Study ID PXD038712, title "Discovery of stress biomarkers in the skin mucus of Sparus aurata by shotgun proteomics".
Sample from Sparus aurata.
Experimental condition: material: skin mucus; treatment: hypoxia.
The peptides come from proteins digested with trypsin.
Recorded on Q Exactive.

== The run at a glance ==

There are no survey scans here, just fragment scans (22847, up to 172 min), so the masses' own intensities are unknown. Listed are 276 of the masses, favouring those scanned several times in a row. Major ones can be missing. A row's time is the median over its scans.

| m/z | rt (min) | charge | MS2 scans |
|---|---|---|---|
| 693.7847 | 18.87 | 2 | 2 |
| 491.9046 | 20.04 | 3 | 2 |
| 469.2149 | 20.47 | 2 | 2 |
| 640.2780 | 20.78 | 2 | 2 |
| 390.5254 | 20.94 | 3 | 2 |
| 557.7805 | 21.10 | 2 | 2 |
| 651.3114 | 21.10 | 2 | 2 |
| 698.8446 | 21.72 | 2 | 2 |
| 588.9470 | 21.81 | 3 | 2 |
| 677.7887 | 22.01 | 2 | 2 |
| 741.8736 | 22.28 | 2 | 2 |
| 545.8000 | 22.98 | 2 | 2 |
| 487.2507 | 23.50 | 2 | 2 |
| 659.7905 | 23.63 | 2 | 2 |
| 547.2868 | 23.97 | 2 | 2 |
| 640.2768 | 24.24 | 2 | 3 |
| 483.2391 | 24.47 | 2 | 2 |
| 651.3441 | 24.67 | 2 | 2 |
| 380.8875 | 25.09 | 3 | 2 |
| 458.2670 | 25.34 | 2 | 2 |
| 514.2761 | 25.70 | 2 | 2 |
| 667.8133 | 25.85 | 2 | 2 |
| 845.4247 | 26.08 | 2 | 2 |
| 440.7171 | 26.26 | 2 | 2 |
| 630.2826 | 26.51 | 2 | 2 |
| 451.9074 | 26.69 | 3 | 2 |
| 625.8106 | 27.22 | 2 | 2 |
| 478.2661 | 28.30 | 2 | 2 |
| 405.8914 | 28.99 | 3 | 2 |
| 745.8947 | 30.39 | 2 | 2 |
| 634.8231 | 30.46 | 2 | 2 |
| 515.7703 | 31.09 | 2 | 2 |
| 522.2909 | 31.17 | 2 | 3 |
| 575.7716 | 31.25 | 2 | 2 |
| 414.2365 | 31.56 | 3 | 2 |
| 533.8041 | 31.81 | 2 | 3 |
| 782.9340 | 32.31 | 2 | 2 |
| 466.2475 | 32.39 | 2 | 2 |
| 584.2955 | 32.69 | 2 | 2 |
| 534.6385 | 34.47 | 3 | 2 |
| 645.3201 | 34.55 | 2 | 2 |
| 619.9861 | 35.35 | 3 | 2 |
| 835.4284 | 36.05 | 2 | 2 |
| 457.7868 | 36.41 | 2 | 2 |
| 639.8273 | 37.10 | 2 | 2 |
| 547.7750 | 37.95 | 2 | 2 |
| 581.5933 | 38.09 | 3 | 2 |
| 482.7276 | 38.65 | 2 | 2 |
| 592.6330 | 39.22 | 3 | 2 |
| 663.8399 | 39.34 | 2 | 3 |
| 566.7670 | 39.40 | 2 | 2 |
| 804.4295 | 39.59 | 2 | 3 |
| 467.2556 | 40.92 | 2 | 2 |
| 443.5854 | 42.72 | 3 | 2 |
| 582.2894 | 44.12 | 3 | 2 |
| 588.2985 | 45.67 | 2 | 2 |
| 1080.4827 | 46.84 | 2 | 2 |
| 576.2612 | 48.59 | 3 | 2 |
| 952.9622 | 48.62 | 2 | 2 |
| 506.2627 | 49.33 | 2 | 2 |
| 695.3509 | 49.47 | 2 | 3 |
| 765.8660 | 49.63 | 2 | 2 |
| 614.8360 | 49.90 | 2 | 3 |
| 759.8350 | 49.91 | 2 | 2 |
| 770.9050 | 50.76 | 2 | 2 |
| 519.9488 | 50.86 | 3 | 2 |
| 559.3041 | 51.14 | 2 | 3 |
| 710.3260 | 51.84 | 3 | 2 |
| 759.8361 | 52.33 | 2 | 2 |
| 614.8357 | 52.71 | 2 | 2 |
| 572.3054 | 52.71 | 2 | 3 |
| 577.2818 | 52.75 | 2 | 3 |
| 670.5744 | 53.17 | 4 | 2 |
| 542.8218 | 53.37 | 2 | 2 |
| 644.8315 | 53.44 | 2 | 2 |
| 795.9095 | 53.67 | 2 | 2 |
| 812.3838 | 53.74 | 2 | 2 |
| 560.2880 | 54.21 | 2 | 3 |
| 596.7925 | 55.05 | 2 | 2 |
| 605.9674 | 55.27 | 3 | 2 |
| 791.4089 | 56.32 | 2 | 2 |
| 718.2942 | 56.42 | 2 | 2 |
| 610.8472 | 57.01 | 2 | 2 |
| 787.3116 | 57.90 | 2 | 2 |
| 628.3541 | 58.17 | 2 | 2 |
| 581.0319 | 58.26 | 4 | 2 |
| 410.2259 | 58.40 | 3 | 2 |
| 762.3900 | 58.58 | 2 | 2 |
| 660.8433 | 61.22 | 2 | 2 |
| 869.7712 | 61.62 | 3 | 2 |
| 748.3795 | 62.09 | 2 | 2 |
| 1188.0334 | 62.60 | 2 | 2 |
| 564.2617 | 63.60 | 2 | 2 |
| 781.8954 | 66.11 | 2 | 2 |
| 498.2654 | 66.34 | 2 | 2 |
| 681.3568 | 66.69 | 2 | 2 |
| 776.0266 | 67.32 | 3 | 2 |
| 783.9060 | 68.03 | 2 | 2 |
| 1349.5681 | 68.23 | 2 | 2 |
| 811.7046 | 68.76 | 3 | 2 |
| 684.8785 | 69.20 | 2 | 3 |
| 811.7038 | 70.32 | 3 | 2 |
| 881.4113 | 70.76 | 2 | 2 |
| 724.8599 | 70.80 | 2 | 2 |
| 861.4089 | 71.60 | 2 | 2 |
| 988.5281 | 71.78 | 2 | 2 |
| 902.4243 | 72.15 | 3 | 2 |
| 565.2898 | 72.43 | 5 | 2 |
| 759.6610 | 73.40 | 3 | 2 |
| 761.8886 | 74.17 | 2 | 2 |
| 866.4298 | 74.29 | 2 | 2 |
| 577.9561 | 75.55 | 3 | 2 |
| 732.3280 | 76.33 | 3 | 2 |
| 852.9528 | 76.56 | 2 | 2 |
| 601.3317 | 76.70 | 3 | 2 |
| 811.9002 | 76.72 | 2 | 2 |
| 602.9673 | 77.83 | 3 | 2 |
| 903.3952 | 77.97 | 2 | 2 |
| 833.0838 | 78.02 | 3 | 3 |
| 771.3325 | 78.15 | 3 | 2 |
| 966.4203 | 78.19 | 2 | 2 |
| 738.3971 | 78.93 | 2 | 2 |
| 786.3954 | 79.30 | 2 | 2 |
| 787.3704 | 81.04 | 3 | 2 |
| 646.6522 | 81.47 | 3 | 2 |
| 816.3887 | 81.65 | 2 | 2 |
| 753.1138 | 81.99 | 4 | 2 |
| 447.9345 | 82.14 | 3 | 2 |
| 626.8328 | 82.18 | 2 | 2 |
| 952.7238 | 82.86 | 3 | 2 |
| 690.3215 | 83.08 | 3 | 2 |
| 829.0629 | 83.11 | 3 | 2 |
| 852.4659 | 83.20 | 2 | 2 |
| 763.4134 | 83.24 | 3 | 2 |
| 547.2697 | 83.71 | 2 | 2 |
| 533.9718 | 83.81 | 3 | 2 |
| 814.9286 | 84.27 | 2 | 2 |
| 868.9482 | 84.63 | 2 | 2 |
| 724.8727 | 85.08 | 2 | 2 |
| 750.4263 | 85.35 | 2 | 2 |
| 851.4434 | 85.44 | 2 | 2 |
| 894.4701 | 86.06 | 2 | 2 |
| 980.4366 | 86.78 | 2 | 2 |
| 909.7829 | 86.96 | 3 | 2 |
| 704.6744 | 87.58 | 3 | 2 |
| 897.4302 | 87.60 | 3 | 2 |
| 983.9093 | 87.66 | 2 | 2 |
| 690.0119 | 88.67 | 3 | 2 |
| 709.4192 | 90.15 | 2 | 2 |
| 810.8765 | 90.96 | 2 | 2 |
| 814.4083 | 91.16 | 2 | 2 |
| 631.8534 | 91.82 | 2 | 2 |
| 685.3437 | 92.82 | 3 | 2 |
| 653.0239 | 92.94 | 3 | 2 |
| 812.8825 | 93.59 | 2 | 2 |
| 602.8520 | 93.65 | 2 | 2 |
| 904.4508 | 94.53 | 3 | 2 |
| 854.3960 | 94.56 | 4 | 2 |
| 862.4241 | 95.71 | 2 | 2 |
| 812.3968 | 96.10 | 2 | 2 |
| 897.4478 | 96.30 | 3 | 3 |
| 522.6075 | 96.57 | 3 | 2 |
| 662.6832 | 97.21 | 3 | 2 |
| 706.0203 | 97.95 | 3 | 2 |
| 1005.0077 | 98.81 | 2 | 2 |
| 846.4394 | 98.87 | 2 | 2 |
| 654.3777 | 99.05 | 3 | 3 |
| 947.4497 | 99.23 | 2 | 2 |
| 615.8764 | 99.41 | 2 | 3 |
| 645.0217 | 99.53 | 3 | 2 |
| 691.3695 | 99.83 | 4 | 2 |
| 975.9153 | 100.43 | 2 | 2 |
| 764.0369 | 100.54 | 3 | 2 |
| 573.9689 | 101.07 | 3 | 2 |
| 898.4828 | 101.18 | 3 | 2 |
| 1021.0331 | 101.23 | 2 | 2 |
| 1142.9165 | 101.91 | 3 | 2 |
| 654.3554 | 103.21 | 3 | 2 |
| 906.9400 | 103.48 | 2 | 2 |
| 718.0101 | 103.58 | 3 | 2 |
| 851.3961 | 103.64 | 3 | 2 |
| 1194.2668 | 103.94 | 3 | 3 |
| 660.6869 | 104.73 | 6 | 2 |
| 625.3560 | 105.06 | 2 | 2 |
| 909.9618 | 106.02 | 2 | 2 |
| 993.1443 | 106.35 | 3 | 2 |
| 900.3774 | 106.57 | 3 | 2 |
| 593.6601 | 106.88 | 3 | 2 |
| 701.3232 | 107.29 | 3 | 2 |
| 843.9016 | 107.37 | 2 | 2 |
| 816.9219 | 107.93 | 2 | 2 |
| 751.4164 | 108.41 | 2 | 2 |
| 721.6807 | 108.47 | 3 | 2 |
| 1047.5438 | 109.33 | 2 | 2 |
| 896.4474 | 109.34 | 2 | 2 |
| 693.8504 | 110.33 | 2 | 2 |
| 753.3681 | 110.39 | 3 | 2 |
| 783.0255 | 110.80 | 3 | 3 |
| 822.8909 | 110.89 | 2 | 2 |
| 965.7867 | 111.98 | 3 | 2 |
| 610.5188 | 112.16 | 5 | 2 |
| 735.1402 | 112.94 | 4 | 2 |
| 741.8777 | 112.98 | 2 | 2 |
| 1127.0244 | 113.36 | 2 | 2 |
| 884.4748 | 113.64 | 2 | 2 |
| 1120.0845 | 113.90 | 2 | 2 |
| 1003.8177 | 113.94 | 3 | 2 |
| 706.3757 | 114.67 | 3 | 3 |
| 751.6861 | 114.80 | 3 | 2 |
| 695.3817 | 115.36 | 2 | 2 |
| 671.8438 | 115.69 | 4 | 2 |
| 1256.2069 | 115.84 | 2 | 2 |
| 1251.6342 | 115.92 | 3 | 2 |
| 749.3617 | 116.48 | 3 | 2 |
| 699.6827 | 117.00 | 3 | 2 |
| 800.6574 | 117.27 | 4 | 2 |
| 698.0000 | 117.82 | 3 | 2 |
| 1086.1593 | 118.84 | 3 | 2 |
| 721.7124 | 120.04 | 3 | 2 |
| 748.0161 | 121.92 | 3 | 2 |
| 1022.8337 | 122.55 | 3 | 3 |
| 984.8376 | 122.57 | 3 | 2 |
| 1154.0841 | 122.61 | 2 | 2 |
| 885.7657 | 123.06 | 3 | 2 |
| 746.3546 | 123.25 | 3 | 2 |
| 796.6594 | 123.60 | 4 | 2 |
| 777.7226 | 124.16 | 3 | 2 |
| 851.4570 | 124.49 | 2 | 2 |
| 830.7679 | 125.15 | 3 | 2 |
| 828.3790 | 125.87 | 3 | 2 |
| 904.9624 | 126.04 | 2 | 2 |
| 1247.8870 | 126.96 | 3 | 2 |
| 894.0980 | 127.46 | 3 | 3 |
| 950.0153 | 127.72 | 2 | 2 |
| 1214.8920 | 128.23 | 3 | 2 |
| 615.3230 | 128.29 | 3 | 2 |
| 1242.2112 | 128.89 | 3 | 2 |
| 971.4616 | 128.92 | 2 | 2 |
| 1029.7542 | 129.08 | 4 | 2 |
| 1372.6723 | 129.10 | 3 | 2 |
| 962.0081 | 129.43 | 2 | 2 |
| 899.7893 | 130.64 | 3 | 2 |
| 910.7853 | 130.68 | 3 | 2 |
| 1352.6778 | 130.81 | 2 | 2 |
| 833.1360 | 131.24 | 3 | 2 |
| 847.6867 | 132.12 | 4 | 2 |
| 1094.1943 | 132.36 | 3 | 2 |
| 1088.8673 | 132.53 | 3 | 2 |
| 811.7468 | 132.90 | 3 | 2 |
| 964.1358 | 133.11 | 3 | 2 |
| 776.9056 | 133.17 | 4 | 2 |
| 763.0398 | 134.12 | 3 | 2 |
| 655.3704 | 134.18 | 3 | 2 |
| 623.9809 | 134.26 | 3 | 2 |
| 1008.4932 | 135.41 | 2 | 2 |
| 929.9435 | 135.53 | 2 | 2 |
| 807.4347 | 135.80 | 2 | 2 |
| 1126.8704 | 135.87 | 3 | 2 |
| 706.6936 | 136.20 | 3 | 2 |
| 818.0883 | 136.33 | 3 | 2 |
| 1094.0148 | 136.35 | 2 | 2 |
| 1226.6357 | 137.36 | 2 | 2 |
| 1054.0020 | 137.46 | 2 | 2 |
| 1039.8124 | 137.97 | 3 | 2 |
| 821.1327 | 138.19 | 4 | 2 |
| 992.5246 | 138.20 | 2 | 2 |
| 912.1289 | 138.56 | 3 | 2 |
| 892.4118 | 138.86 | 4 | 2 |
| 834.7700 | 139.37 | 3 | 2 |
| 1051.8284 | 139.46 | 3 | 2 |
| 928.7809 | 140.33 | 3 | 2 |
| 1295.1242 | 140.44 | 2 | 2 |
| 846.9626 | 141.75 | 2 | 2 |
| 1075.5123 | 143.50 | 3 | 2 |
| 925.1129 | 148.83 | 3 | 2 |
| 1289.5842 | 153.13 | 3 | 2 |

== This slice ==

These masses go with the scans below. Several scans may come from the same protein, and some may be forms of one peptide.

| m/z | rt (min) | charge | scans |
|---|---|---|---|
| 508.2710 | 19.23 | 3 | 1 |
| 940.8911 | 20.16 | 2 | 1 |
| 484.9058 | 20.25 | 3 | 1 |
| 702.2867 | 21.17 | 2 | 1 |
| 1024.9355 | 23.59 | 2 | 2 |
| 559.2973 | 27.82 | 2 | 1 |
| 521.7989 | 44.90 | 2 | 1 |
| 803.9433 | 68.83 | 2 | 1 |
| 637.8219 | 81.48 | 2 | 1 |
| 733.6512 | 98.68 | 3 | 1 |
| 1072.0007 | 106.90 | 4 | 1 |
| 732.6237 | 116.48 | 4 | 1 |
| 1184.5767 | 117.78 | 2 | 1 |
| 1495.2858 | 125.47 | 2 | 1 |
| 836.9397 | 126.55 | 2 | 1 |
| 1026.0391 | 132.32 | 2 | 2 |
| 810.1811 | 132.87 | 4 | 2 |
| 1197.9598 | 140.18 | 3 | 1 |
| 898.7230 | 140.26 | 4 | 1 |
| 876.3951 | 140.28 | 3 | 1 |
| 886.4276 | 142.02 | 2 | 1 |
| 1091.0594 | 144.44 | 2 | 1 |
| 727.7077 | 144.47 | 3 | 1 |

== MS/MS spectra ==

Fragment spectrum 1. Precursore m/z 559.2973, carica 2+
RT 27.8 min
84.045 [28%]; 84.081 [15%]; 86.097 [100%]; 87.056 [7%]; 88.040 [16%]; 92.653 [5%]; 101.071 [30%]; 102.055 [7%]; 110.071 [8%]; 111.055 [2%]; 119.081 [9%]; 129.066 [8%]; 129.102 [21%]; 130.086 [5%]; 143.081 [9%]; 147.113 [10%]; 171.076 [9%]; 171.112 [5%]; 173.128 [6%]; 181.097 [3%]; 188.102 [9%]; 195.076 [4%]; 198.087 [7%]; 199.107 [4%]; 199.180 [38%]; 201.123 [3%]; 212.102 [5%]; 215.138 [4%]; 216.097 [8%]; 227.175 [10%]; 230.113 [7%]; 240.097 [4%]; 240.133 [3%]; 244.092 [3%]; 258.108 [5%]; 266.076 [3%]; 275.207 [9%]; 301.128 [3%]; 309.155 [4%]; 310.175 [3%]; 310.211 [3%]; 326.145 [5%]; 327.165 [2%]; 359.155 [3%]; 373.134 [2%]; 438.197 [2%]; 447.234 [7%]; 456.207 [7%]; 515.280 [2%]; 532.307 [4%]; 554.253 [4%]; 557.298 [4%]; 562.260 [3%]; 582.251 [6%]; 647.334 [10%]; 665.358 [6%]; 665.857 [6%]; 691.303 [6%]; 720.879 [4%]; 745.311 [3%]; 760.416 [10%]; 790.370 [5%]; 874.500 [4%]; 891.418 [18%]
Annotated peaks:
- 147.113: y1 +K
- 310.175: y2 +Y
- 447.234: y3 +H
- 562.260: y4 +D
- 691.303: y5 +E
- 790.370: y6 +V
- 891.418: y7 +T
- 227.175: b2 +II
- 129.102: y1-H2O
- 130.086: y1-NH3
- 310.211: b3-H2O
- 199.180: a2
- 84.045: imm(E-H2O)
- 84.081: imm(K-NH3)
- 86.097: imm(L/I)
- 88.040: imm(D)
- 102.055: imm(E)
- 110.071: imm(H)
Putative IDs:
  IITVEDHYK	0.99

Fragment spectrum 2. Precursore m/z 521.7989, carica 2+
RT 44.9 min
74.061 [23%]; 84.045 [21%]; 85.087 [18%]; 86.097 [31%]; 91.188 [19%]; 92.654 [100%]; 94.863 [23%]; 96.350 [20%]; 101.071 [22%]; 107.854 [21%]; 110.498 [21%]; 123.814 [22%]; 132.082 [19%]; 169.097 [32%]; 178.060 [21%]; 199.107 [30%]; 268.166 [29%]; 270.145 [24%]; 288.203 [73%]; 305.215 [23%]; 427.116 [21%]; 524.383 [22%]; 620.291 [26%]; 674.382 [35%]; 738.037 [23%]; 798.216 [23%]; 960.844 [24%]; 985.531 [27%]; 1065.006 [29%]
Annotated peaks:
- 288.203: y2 +LR
- 674.382: y6
- 199.107: b2 +TP
- 270.145: b3 +A
- 74.061: a1
- 268.166: int PAV
- 86.097: imm(L/I)
Putative IDs:
  TPAVVTADLR	0.90

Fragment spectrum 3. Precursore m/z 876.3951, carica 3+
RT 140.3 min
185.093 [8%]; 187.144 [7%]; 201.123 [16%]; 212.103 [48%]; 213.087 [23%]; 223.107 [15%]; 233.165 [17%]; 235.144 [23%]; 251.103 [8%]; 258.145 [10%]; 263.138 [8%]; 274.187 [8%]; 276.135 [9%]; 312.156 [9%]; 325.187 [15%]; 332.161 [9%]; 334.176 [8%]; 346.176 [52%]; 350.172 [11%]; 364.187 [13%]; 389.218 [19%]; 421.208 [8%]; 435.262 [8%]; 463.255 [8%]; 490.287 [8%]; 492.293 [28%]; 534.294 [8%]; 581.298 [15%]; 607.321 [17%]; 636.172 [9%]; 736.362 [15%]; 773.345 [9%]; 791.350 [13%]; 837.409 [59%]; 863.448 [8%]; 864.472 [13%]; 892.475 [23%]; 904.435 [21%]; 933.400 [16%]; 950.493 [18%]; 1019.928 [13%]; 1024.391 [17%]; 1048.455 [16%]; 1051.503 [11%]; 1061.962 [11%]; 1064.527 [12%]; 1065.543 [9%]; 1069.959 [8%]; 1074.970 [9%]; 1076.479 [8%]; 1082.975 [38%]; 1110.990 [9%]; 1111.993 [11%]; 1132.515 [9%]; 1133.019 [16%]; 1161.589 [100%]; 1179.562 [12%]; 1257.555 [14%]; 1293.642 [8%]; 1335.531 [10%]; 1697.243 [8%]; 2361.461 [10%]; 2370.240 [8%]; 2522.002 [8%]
Annotated peaks:
- 274.187: y2 +VR
- 492.293: y4 +FA
- 607.321: y5 +D
- 736.362: y6 +E
- 837.409: y7 +T
- 950.493: y8 +I
- 1064.527: y9 +N
- 1161.589: y10 +P
- 581.298: y10²⁺
- 389.218: b3 +FLQ
- 1024.391: b8
- 1335.531: b11 +PDV
- 233.165: a2
- 312.156: int PDV
- 325.187: int PNI
Putative IDs:
  FLQMC(cam)NDDPDVMPNITEDFAVR	0.90

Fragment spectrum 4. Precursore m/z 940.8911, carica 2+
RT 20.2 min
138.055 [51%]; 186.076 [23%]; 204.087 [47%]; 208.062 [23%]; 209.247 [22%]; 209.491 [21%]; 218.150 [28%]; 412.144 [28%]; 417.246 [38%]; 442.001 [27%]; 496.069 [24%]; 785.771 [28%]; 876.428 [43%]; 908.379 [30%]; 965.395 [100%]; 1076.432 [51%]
Annotated peaks:
- 218.150: y2 +AK
- 417.246: y4 +AQ
- 908.379: y8
- 965.395: y9 +G
- 1076.432: y10-NH3
Putative IDs:
  VEQDGMQQGSC(cam)EDAQAK	0.90

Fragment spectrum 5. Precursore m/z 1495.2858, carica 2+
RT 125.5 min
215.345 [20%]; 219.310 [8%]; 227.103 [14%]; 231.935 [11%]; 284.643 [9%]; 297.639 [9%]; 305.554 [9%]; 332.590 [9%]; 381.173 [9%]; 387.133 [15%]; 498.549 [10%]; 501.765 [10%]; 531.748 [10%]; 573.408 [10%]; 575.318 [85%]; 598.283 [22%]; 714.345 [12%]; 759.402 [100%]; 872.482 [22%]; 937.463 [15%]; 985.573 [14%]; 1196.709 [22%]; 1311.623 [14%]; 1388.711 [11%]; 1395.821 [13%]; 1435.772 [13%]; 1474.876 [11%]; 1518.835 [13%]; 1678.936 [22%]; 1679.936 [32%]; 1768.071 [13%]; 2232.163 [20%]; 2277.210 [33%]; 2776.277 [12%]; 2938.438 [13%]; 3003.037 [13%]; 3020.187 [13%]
Annotated peaks:
- 575.318: y5
- 759.402: y7 +PS
- 872.482: y8 +L
- 985.573: y9 +L
- 1395.821: y13
- 1678.936: y16 +PAD
- 714.345: b6
- 1311.623: b12
- 227.103: int PE
- 387.133: int C(cam)PE
- 598.283: int PKDDAA
- 1679.936: y16 13C
Putative IDs:
  TLC(cam)PELPKDDAAPADLSPILLPSPPAYK	0.90

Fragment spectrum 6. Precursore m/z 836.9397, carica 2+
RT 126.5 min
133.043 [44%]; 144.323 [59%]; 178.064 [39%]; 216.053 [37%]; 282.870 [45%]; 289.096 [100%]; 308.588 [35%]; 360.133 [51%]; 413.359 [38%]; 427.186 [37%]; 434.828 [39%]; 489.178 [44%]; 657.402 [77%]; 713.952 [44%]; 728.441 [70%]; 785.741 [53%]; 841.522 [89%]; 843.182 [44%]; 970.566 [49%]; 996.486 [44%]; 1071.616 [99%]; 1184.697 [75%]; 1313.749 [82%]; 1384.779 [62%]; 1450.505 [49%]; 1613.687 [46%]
Annotated peaks:
- 657.402: y5
- 728.441: y6 +A
- 841.522: y7 +L
- 970.566: y8 +E
- 1071.616: y9 +T
- 1184.697: y10 +L
- 1313.749: y11 +E
- 1384.779: y12 +A
- 289.096: b2 +C(cam)Q
- 360.133: b3 +A
- 489.178: b4 +E
- 133.043: a1
Putative IDs:
  C(cam)QAELTELAQLIQR	0.99

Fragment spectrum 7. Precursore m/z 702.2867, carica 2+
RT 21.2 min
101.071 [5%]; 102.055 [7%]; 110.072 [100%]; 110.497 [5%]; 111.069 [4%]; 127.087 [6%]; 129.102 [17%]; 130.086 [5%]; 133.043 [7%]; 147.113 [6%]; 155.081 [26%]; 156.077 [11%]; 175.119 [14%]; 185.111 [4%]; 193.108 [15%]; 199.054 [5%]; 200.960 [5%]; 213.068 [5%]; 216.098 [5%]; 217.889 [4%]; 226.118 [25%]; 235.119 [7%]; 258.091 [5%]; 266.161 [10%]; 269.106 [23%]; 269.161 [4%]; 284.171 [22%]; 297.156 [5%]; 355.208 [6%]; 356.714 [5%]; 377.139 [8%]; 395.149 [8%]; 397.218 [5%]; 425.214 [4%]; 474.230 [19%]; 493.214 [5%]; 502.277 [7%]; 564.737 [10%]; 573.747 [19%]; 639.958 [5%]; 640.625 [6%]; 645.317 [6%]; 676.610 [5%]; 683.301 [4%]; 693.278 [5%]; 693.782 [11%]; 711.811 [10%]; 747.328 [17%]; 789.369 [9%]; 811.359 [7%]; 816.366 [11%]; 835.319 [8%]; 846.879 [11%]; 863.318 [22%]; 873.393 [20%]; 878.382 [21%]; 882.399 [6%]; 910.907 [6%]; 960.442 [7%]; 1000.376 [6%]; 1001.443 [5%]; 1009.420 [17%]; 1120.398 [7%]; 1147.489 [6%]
Annotated peaks:
- 147.113: y1 +K
- 284.171: y2 +H
- 355.208: y3 +A
- 502.277: y4 +F
- 878.382: y7 +SC(cam)E
- 1009.420: y8 +M
- 573.747: y9²⁺ +H
- 258.091: b2 +C(cam)P
- 395.149: b3 +H
- 1120.398: b9
- 129.102: y1-H2O
- 130.086: y1-NH3
- 266.161: y2-H2O
- 564.737: y9-H2O²⁺
- 377.139: b3-H2O
- 133.043: a1
- 693.278: p-H2O²⁺
- 102.055: imm(E)
- 110.072: imm(H)
Putative IDs:
  C(cam)PHMSC(cam)EFAHK	0.99

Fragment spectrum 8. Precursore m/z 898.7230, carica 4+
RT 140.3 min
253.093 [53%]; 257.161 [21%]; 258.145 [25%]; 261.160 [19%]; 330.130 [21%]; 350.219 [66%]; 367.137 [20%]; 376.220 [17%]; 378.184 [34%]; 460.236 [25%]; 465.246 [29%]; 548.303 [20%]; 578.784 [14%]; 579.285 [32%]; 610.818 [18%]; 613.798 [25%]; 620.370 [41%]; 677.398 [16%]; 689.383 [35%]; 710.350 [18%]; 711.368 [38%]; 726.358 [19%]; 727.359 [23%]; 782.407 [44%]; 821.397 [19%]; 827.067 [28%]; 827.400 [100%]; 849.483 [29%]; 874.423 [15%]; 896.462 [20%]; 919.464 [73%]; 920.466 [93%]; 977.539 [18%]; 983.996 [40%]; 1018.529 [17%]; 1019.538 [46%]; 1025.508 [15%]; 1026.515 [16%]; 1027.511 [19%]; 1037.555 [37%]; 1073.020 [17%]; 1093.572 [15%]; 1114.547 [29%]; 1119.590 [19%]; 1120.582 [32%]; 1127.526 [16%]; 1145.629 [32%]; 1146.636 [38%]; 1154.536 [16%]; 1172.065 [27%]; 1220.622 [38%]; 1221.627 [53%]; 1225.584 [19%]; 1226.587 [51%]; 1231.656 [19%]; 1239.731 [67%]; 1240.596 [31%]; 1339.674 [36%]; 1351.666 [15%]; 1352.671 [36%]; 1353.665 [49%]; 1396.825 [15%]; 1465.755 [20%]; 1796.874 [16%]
Annotated peaks:
- 620.370: y5
- 677.398: y6 +G
- 849.483: y8 +TA
- 977.539: y9 +Q
- 1145.629: y11 +PA
- 1025.508: b20²⁺
- 710.350: b14-NH3²⁺
- 1146.636: y11 13C
Putative IDs:
  FAAEEFKVPSATSAIITNDGIGINPAQTAGNVFLK	0.60

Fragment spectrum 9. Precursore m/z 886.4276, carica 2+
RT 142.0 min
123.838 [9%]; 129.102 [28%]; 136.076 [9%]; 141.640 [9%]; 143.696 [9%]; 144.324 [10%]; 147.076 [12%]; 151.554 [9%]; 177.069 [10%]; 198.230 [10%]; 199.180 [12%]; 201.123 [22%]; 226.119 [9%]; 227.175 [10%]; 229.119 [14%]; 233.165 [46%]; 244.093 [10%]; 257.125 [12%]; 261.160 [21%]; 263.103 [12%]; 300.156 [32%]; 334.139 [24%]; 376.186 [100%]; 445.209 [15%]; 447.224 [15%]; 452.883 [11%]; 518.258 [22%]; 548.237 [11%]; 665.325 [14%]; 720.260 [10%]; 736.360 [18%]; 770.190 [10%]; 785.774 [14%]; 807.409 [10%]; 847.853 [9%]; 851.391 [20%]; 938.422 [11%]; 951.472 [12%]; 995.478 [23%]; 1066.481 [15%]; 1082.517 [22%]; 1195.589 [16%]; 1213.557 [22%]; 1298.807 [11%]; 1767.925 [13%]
Annotated peaks:
- 147.076: y1 +Q
- 518.258: y4 +KDQ
- 665.325: y5 +F
- 736.360: y6 +A
- 851.391: y7 +D
- 261.160: b2 +FL
- 376.186: b3 +D
- 257.125: y2-H2O
- 233.165: a2
- 300.156: int DLA
- 334.139: int AFD
- 447.224: int DLAF
Putative IDs:
  FLDLAFDVDAFKDQQ	0.98

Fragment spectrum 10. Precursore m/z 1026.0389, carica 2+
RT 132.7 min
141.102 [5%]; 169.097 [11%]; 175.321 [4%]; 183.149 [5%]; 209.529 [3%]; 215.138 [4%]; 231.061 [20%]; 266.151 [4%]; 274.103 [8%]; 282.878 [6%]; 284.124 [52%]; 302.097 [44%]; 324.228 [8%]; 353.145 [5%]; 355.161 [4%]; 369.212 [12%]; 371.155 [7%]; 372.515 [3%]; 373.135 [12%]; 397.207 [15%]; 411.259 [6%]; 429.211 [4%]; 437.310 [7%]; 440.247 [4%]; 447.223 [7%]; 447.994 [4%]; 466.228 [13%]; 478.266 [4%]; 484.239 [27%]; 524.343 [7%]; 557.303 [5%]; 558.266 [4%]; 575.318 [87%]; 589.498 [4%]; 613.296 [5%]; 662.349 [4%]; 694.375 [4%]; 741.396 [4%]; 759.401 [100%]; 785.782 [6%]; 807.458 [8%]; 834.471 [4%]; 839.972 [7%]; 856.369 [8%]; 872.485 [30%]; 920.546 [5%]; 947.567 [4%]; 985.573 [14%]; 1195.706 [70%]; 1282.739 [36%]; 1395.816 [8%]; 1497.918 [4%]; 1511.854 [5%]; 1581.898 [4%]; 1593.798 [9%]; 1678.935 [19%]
Relative to scan 5, this peptide measures about 938.49 Da lighter. Shared peaks include that scan's y5, y7, y8, y9, y13 and y16. Moved by the same mass: that scan's b12 to 373.135 (b4 here).
Annotated peaks:
- 478.266: y4
- 575.318: y5 +P
- 662.349: y6 +S
- 759.401: y7 +P
- 872.485: y8 +L
- 985.573: y9 +L
- 1195.706: y11 +PI
- 1282.739: y12 +S
- 1395.816: y13 +L
- 1581.898: y15 +AD
- 1678.935: y16 +P
- 839.972: y16²⁺
- 231.061: b2 +DD
- 302.097: b3 +A
- 373.135: b4 +A
- 856.369: b9
- 741.396: y7-H2O
- 274.103: a3
- 141.102: int AP-CO
- 169.097: int AP
- 266.151: int PPA
- 284.124: int PAD
- 324.228: int PIL
- 355.161: int DAAP
- 397.207: int PADL
- 411.259: int LSPI
- 429.211: int PPAY
- 437.310: int PILL
- 484.239: int PADLS
- 613.296: int PSPPAY
Putative IDs:
  DDAAPADLSPILLPSPPAYK	0.99

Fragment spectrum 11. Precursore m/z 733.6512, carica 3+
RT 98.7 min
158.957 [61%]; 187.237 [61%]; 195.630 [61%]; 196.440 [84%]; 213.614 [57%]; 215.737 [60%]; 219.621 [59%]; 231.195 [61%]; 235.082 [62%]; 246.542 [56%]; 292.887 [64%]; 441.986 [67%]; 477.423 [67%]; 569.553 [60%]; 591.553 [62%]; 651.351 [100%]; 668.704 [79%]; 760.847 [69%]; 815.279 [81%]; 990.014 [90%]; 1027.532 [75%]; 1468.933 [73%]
Annotated peaks:
- 651.351: y5
- 1027.532: y8 +FTQ
- 815.279: b7
Putative IDs:
  MGHNEMDEPMFTQPLMYK	0.60

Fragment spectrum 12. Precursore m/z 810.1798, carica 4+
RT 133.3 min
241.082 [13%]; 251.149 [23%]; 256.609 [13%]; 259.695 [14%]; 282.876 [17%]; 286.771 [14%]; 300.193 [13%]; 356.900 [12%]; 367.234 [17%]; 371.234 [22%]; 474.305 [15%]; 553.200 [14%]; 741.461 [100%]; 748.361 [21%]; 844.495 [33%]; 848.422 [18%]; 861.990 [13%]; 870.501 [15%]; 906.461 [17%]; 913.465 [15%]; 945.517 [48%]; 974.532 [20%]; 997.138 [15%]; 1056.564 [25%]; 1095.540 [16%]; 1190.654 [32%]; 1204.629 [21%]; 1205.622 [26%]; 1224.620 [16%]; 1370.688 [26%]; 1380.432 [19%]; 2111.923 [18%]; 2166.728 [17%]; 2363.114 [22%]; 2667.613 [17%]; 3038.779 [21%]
Annotated peaks:
- 474.305: y4
- 741.461: y7 +PGI
- 371.234: y7²⁺
- 870.501: y8 +E
- 1056.564: y10 +GE
- 906.461: b17²⁺
- 848.422: b16-NH3²⁺
- 300.193: int VLS
- 367.234: int PGIV
Putative IDs:
  IITVEDHYKEGGLGEAVLSAVGEEPGIVVTR	0.60

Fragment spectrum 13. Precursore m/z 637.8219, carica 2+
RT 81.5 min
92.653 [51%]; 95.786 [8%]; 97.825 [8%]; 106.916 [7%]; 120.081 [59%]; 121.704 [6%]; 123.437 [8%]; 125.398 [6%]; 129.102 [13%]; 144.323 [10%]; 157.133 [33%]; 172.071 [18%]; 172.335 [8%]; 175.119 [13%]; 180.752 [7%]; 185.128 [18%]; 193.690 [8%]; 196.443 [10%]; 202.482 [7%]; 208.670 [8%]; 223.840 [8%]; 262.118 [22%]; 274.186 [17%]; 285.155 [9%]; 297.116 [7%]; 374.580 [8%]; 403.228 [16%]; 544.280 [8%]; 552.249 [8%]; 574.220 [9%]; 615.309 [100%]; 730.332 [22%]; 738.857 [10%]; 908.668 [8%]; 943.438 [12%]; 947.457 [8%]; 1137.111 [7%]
Annotated peaks:
- 175.119: y1 +R
- 274.186: y2 +V
- 403.228: y3 +E
- 615.309: y5 +PD
- 730.332: y6 +D
- 943.438: y8 +NV
- 185.128: b2 +AI
- 157.133: a2
- 262.118: int FN
- 120.081: imm(F)
Putative IDs:
  AIFNVDPDEVR	0.99

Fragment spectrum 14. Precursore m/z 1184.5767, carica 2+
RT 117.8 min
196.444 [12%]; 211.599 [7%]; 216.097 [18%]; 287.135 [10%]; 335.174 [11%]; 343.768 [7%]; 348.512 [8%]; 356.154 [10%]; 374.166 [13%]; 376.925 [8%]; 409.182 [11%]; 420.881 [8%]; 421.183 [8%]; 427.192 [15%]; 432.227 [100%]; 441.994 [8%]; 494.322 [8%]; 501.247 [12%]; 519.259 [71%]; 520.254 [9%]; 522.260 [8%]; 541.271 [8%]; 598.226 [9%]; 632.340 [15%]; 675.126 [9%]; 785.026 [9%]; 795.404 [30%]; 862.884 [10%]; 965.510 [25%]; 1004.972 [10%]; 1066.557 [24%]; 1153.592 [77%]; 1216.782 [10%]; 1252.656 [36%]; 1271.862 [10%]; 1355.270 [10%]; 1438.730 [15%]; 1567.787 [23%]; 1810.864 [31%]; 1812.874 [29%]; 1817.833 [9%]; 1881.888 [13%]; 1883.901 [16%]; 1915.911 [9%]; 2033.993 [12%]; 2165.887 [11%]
Annotated peaks:
- 335.174: y3 +GMK
- 432.227: y4 +P
- 519.259: y5 +S
- 632.340: y6 +L
- 795.404: y7 +Y
- 965.510: y9 +GL
- 1066.557: y10 +T
- 1153.592: y11 +S
- 1252.656: y12 +V
- 1438.730: y13 +W
- 1567.787: y14 +E
- 1810.864: y17 +GGE
- 1881.888: y18 +A
- 2033.993: b20
- 501.247: y5-H2O
- 216.097: int NT
- 287.135: int ANT
- 374.166: int SANT
Putative IDs:
  ISANTAGGEEWVSTGLYLSPGMK	0.75

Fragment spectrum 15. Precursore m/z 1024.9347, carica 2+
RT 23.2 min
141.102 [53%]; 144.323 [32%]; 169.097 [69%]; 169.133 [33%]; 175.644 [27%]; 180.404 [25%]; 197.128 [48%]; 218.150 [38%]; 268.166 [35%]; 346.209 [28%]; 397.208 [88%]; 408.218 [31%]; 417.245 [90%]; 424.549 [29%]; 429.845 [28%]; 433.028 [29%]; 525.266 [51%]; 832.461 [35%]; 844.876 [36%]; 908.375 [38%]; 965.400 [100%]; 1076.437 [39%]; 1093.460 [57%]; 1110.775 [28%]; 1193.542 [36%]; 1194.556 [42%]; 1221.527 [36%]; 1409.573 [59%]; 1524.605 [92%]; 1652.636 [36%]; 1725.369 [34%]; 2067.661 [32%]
Compared with scan 4, the neutral mass is about 168.09 Da heavier. Recurring here: scan 4's y2, y4, y8 and y9.
Annotated peaks:
- 218.150: y2 +AK
- 346.209: y3 +Q
- 417.245: y4 +A
- 908.375: y8
- 965.400: y9 +G
- 1093.460: y10 +Q
- 1221.527: y11 +Q
- 1409.573: y13 +GM
- 1524.605: y14 +D
- 169.097: b2 +AP
- 268.166: b3 +V
- 397.208: b4 +E
- 525.266: b5 +Q
- 1076.437: y10-NH3
- 141.102: a2
- 169.133: int PV-CO
- 197.128: int PV
Putative IDs:
  APVEQDGMQQGSC(cam)EDAQAK	0.99

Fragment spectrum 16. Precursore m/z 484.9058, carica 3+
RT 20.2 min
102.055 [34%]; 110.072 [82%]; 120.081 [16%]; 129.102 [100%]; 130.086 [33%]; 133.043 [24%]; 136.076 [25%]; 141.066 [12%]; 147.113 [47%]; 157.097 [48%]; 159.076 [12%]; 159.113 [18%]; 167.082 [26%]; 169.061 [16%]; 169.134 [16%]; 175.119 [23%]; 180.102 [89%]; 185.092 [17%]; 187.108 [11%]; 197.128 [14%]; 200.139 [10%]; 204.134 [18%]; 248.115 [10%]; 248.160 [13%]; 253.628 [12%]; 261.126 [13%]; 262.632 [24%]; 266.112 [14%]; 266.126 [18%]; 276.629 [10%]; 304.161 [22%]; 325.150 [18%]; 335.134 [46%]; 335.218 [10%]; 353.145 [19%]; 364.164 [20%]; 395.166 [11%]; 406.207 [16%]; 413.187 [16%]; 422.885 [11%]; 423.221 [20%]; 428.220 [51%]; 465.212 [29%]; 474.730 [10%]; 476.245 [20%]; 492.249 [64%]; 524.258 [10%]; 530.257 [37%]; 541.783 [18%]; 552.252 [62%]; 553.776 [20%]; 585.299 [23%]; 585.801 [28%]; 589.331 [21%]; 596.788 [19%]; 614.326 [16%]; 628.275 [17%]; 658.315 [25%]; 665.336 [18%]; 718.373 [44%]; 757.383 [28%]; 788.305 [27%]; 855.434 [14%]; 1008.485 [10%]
Annotated peaks:
- 147.113: y1 +K
- 248.160: y2 +T
- 476.245: y4 +NN
- 589.331: y5 +I
- 718.373: y6 +E
- 855.434: y7 +H
- 428.220: y7²⁺
- 492.249: y9²⁺ +GA
- 541.783: y10²⁺ +V
- 585.299: y11²⁺ +S
- 422.885: y12³⁺ +P
- 129.102: y1-H2O
- 130.086: y1-NH3
- 169.061: b2-H2O
- 266.112: b3-H2O
- 353.145: b4-H2O
- 102.055: a1
- 159.076: a2
- 266.126: int GAH
- 395.166: int GAHE
- 110.072: imm(H)
- 585.801: y11²⁺ 13C
Putative IDs:
  EGPSVGAHEINNTK	0.99
Probably mixed in: EREHLC(cam)YTC(cam)GK [z=3] - y2 204.134, y3 364.164, y4 465.212, b4 552.252, y5 628.275, b5 665.336, y6 788.305

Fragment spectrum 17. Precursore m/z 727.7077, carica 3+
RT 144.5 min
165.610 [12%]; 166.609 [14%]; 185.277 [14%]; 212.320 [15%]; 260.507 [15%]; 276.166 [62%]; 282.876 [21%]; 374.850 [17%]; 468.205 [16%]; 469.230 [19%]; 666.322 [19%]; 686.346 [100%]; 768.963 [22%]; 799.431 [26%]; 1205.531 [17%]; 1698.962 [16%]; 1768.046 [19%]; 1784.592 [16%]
Annotated peaks:
- 276.166: y2 +TR
- 686.346: y6
- 799.431: y7 +L
- 468.205: b4-H2O
- 469.230: int PELE
Putative IDs:
  ELNELMPELEAILPPTDTR	0.60

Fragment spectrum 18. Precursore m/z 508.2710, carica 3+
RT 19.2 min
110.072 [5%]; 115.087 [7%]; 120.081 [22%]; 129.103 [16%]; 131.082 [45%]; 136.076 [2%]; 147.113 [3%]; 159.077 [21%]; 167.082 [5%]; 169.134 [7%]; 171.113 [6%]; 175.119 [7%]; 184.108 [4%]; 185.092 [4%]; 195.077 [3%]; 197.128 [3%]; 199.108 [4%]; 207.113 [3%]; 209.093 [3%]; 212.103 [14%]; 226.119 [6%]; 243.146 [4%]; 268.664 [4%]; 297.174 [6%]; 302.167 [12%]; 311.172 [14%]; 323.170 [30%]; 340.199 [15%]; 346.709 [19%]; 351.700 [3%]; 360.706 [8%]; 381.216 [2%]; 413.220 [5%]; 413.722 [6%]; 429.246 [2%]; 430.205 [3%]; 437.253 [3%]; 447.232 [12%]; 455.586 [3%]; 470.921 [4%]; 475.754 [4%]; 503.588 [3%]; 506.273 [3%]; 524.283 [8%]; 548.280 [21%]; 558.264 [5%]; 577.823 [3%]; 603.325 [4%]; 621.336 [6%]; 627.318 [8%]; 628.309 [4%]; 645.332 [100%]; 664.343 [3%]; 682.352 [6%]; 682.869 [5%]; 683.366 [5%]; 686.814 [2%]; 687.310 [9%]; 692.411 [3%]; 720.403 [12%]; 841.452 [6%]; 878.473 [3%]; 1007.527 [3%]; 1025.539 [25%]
Annotated peaks:
- 175.119: y1 +R
- 447.232: y4 +NTG
- 548.280: y5 +T
- 645.332: y6 +P
- 323.170: y6²⁺
- 841.452: y8 +PV
- 1025.539: y10 +PS
- 682.869: y13²⁺ +PNK
- 159.077: b2 +SA
- 682.352: b7
- 878.473: b9 +PV
- 430.205: y4-NH3
- 627.318: y6-H2O
- 628.309: y6-NH3
- 1007.527: y10-H2O
- 664.343: b7-H2O
- 131.082: a2
- 167.082: int PS-H2O
- 169.134: int PV-CO
- 171.113: int PT-CO
- 184.108: int PN-CO
- 185.092: int PS
- 197.128: int PV
- 199.108: int PT
- 212.103: int PN
- 243.146: int NK
- 340.199: int PNK
- 381.216: int PSPV
- 437.253: int PNKP
- 524.283: int PNKPS
- 621.336: int PNKPSP
- 683.366: y13²⁺ 13C
Putative IDs:
  SAPNKPSPVPTNTGR	0.99

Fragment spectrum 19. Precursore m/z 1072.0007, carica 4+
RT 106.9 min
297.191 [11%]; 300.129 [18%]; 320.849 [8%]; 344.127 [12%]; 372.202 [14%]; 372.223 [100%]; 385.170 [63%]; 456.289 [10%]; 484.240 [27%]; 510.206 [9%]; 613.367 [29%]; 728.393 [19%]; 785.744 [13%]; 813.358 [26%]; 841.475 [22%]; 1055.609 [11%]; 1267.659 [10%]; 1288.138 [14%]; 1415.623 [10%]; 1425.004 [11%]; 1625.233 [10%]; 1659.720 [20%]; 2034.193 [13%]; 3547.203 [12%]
Annotated peaks:
- 372.223: y3 +PQK
- 613.367: y6 +AGL
- 728.393: y7 +D
- 841.475: y8 +I
- 1055.609: y10 +TL
- 385.170: b4
- 484.240: b5 +V
- 297.191: int PAK
- 344.127: int PMD
Putative IDs:
  (ac)-AAAEVNGSSAPAKEEEEPMDVTTTHTENYQTLIDAGLPQK	0.60

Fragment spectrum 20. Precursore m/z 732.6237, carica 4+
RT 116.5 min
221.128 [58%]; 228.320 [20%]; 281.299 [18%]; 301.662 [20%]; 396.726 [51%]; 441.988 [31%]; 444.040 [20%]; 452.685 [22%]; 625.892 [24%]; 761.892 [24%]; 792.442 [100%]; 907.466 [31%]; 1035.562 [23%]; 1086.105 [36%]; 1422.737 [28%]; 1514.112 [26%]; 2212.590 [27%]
Annotated peaks:
- 792.442: y7
- 396.726: y7²⁺
- 907.466: y8 +D
- 1035.562: y9 +K
- 761.892: y14²⁺
- 221.128: a2
Putative IDs:
  TFDSFC(cam)PLGPALVTTDAVKDPHNLGVR	0.60

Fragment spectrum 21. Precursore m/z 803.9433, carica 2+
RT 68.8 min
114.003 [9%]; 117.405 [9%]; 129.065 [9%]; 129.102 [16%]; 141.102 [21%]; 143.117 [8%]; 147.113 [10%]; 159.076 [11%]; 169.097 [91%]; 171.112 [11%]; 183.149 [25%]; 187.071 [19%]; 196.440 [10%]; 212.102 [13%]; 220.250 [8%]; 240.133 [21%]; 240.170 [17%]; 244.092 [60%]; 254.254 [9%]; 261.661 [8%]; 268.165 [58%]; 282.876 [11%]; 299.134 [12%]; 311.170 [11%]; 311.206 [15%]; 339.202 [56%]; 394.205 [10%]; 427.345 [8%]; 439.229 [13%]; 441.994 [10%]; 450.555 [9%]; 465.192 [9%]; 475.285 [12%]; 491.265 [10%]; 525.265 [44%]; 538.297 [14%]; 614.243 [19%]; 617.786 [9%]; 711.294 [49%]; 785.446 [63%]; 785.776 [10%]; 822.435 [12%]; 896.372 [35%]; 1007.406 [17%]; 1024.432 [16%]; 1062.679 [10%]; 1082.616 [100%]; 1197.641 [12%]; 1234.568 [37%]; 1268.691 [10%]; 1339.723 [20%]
Annotated peaks:
- 1339.723: y11
- 171.112: b2 +AV
- 268.165: b3 +P
- 339.202: b4 +A
- 143.117: a2
- 240.170: a3
- 311.206: a4
Putative IDs:
  AVPANLISQLFFMR	0.60
Probably mixed in: DAGMPIQGQPC(cam)FC(cam)K [z=2] - y1 147.113, b2 187.071, b3 244.092, y4 614.243, y5 711.294, y7 896.372, y8 1024.432, y10 1234.568

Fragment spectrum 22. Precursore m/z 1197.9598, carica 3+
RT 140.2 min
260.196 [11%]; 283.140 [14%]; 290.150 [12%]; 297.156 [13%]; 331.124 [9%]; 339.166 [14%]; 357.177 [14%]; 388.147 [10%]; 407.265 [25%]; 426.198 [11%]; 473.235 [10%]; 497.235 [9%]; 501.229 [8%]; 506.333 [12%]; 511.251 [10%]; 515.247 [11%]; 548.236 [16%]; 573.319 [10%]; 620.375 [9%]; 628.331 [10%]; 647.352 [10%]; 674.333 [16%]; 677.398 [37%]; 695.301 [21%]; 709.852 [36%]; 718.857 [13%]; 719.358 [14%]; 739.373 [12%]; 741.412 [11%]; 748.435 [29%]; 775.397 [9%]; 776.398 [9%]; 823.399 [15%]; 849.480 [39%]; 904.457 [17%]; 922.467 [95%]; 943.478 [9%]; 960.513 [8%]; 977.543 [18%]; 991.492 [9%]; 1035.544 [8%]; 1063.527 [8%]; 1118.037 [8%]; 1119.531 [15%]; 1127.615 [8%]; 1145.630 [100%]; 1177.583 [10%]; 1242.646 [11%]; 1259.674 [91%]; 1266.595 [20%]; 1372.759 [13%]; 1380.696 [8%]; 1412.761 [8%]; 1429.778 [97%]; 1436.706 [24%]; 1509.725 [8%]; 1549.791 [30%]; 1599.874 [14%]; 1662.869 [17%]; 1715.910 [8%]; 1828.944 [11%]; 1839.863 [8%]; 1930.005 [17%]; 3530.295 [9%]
Annotated peaks:
- 260.196: y2 +LK
- 407.265: y3 +F
- 506.333: y4 +V
- 620.375: y5 +N
- 677.398: y6 +G
- 748.435: y7 +A
- 849.480: y8 +T
- 977.543: y9 +Q
- 1145.630: y11 +PA
- 573.319: y11²⁺
- 1259.674: y12 +N
- 1372.759: y13 +I
- 1429.778: y14 +G
- 1599.874: y16 +GI
- 1828.944: y18 +ND
- 1930.005: y19 +T
- 290.150: b3 +FAA
- 548.236: b5 +EE
- 695.301: b6 +F
- 823.399: b7 +K
- 922.467: b8 +V
- 1177.583: b11 +PSA
- 1436.706: b14 +TSA
- 718.857: b14²⁺
- 1549.791: b15 +I
- 775.397: b15²⁺
- 1662.869: b16 +I
- 960.513: y9-NH3
- 1127.615: y11-H2O
- 1242.646: y12-NH3
- 1412.761: y14-NH3
- 904.457: b8-H2O
- 674.333: b13-H2O²⁺
- 709.852: b14-H2O²⁺
- 283.140: int NPA
- 297.156: int PAQ
- 331.124: int TND
- 357.177: int PSAT
- 388.147: int TNDG
- 515.247: int PSATSA
- 719.358: b14²⁺ 13C
Putative IDs:
  FAAEEFKVPSATSAIITNDGIGINPAQTAGNVFLK	0.99

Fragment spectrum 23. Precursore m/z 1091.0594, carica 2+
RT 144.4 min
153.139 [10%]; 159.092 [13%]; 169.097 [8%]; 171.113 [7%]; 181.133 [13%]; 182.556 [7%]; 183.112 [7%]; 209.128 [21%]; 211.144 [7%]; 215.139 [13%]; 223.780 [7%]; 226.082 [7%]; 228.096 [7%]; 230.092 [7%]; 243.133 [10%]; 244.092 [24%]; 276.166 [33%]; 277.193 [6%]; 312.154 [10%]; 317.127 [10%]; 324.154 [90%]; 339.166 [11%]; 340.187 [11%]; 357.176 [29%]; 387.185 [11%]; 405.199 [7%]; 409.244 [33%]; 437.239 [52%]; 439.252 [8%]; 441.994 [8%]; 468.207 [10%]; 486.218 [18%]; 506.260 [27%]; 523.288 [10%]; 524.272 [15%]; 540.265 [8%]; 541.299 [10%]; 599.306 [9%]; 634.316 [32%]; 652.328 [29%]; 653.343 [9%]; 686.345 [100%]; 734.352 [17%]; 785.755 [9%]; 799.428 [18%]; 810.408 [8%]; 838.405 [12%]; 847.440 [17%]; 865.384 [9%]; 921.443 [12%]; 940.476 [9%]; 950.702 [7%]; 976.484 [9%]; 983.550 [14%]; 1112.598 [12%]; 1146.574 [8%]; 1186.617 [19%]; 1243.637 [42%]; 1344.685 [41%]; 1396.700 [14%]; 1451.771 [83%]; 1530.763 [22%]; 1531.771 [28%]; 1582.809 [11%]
Annotated peaks:
- 276.166: y2 +TR
- 686.345: y6
- 799.428: y7 +L
- 983.550: y9 +AI
- 1112.598: y10 +E
- 1451.771: y13 +PEL
- 1582.809: y14 +M
- 243.133: b2 +EL
- 357.176: b3 +N
- 486.218: b4 +E
- 599.306: b5 +L
- 339.166: b3-H2O
- 468.207: b4-H2O
- 215.139: a2
- 340.187: int PEL
- 409.244: int LPPT
- 540.265: int PELEA
Putative IDs:
  ELNELMPELEAILPPTDTR	0.99

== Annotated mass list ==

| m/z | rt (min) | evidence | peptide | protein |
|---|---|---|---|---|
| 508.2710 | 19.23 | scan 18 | SAPNKPSPVPTNTGR | Oxysterol-binding protein (A0A671TYZ2) |
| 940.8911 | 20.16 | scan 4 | VEQDGMQQGSC(cam)EDAQAK | Fetuin B (A0A671VS13) |
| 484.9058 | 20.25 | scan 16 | EGPSVGAHEINNTK | zc3h11a |
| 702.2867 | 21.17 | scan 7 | C(cam)PHMSC(cam)EFAHK | Fetuin B (A0A671VS13) |
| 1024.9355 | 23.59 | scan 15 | APVEQDGMQQGSC(cam)EDAQAK | Fetuin B (A0A671VS13) |
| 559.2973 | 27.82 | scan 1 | IITVEDHYK | TKTL2 |
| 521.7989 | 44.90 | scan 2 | TPAVVTADLR | ETFB |
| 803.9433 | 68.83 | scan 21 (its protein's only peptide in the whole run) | AVPANLISQLFFMR (uncertain) | NR2F6, if the peptide is right (rests on one peptide) |
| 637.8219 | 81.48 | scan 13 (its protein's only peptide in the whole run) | AIFNVDPDEVR | Serine/threonine-protein phosphatase 6 regulatory ankyrin repeat subunit A-like (A0A671TLH9) (rests on one peptide) |
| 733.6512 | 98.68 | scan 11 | MGHNEMDEPMFTQPLMYK (uncertain) | OGDH, if the peptide is right |
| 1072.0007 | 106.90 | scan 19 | (ac)-AAAEVNGSSAPAKEEEEPMDVTTTHTENYQTLIDAGLPQK (uncertain) | HNRNPR, if the peptide is right |
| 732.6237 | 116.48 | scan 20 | TFDSFC(cam)PLGPALVTTDAVKDPHNLGVR (uncertain) | FAHD2A, if the peptide is right |
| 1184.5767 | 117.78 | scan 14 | ISANTAGGEEWVSTGLYLSPGMK (uncertain) | - |
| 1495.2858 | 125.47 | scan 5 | TLC(cam)PELPKDDAAPADLSPILLPSPPAYK | TKTL2 |
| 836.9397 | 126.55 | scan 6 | C(cam)QAELTELAQLIQR | Oxysterol-binding protein (A0A671TYZ2) |
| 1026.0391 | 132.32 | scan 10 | DDAAPADLSPILLPSPPAYK | TKTL2 |
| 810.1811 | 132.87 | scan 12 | IITVEDHYKEGGLGEAVLSAVGEEPGIVVTR (uncertain) | TKTL2, if the peptide is right |
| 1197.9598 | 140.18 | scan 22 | FAAEEFKVPSATSAIITNDGIGINPAQTAGNVFLK | UFM1 |
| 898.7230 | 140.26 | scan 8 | FAAEEFKVPSATSAIITNDGIGINPAQTAGNVFLK (uncertain) | UFM1, if the peptide is right |
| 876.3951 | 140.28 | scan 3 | FLQMC(cam)NDDPDVMPNITEDFAVR | OGDH |
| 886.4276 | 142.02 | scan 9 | FLDLAFDVDAFKDQQ | OGDH |
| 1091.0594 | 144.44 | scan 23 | ELNELMPELEAILPPTDTR | Oxysterol-binding protein (A0A671TYZ2) |
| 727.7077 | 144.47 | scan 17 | ELNELMPELEAILPPTDTR (uncertain) | Oxysterol-binding protein (A0A671TYZ2), if the peptide is right |

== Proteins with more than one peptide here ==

- Scans 1, 5 and 10: 3 peptides of Transketolase (TKTL2, A0A671UQV0). These scans cover residues 287-314 and 560-568 of its 626 residues. Scan 12 may belong here too.
- Scans 3 and 9: 2 peptides of 2-oxoglutarate dehydrogenase complex component E1 (OGDH, A0A671TLU4). These scans cover residues 793-814 and 1004-1018 of its 1018 residues. Scan 11 may belong here too.
- Scans 4, 7 and 15: 3 peptides of Fetuin B (LOC115591718, A0A671VS13). These scans cover residues 104-122 and 308-318 of its 592 residues.
- Scans 6, 18 and 23: 3 peptides of Oxysterol-binding protein (LOC115575913, A0A671TYZ2). These scans cover residues 268-281, 501-515 and 796-814 of its 896 residues. Scan 17 may belong here too.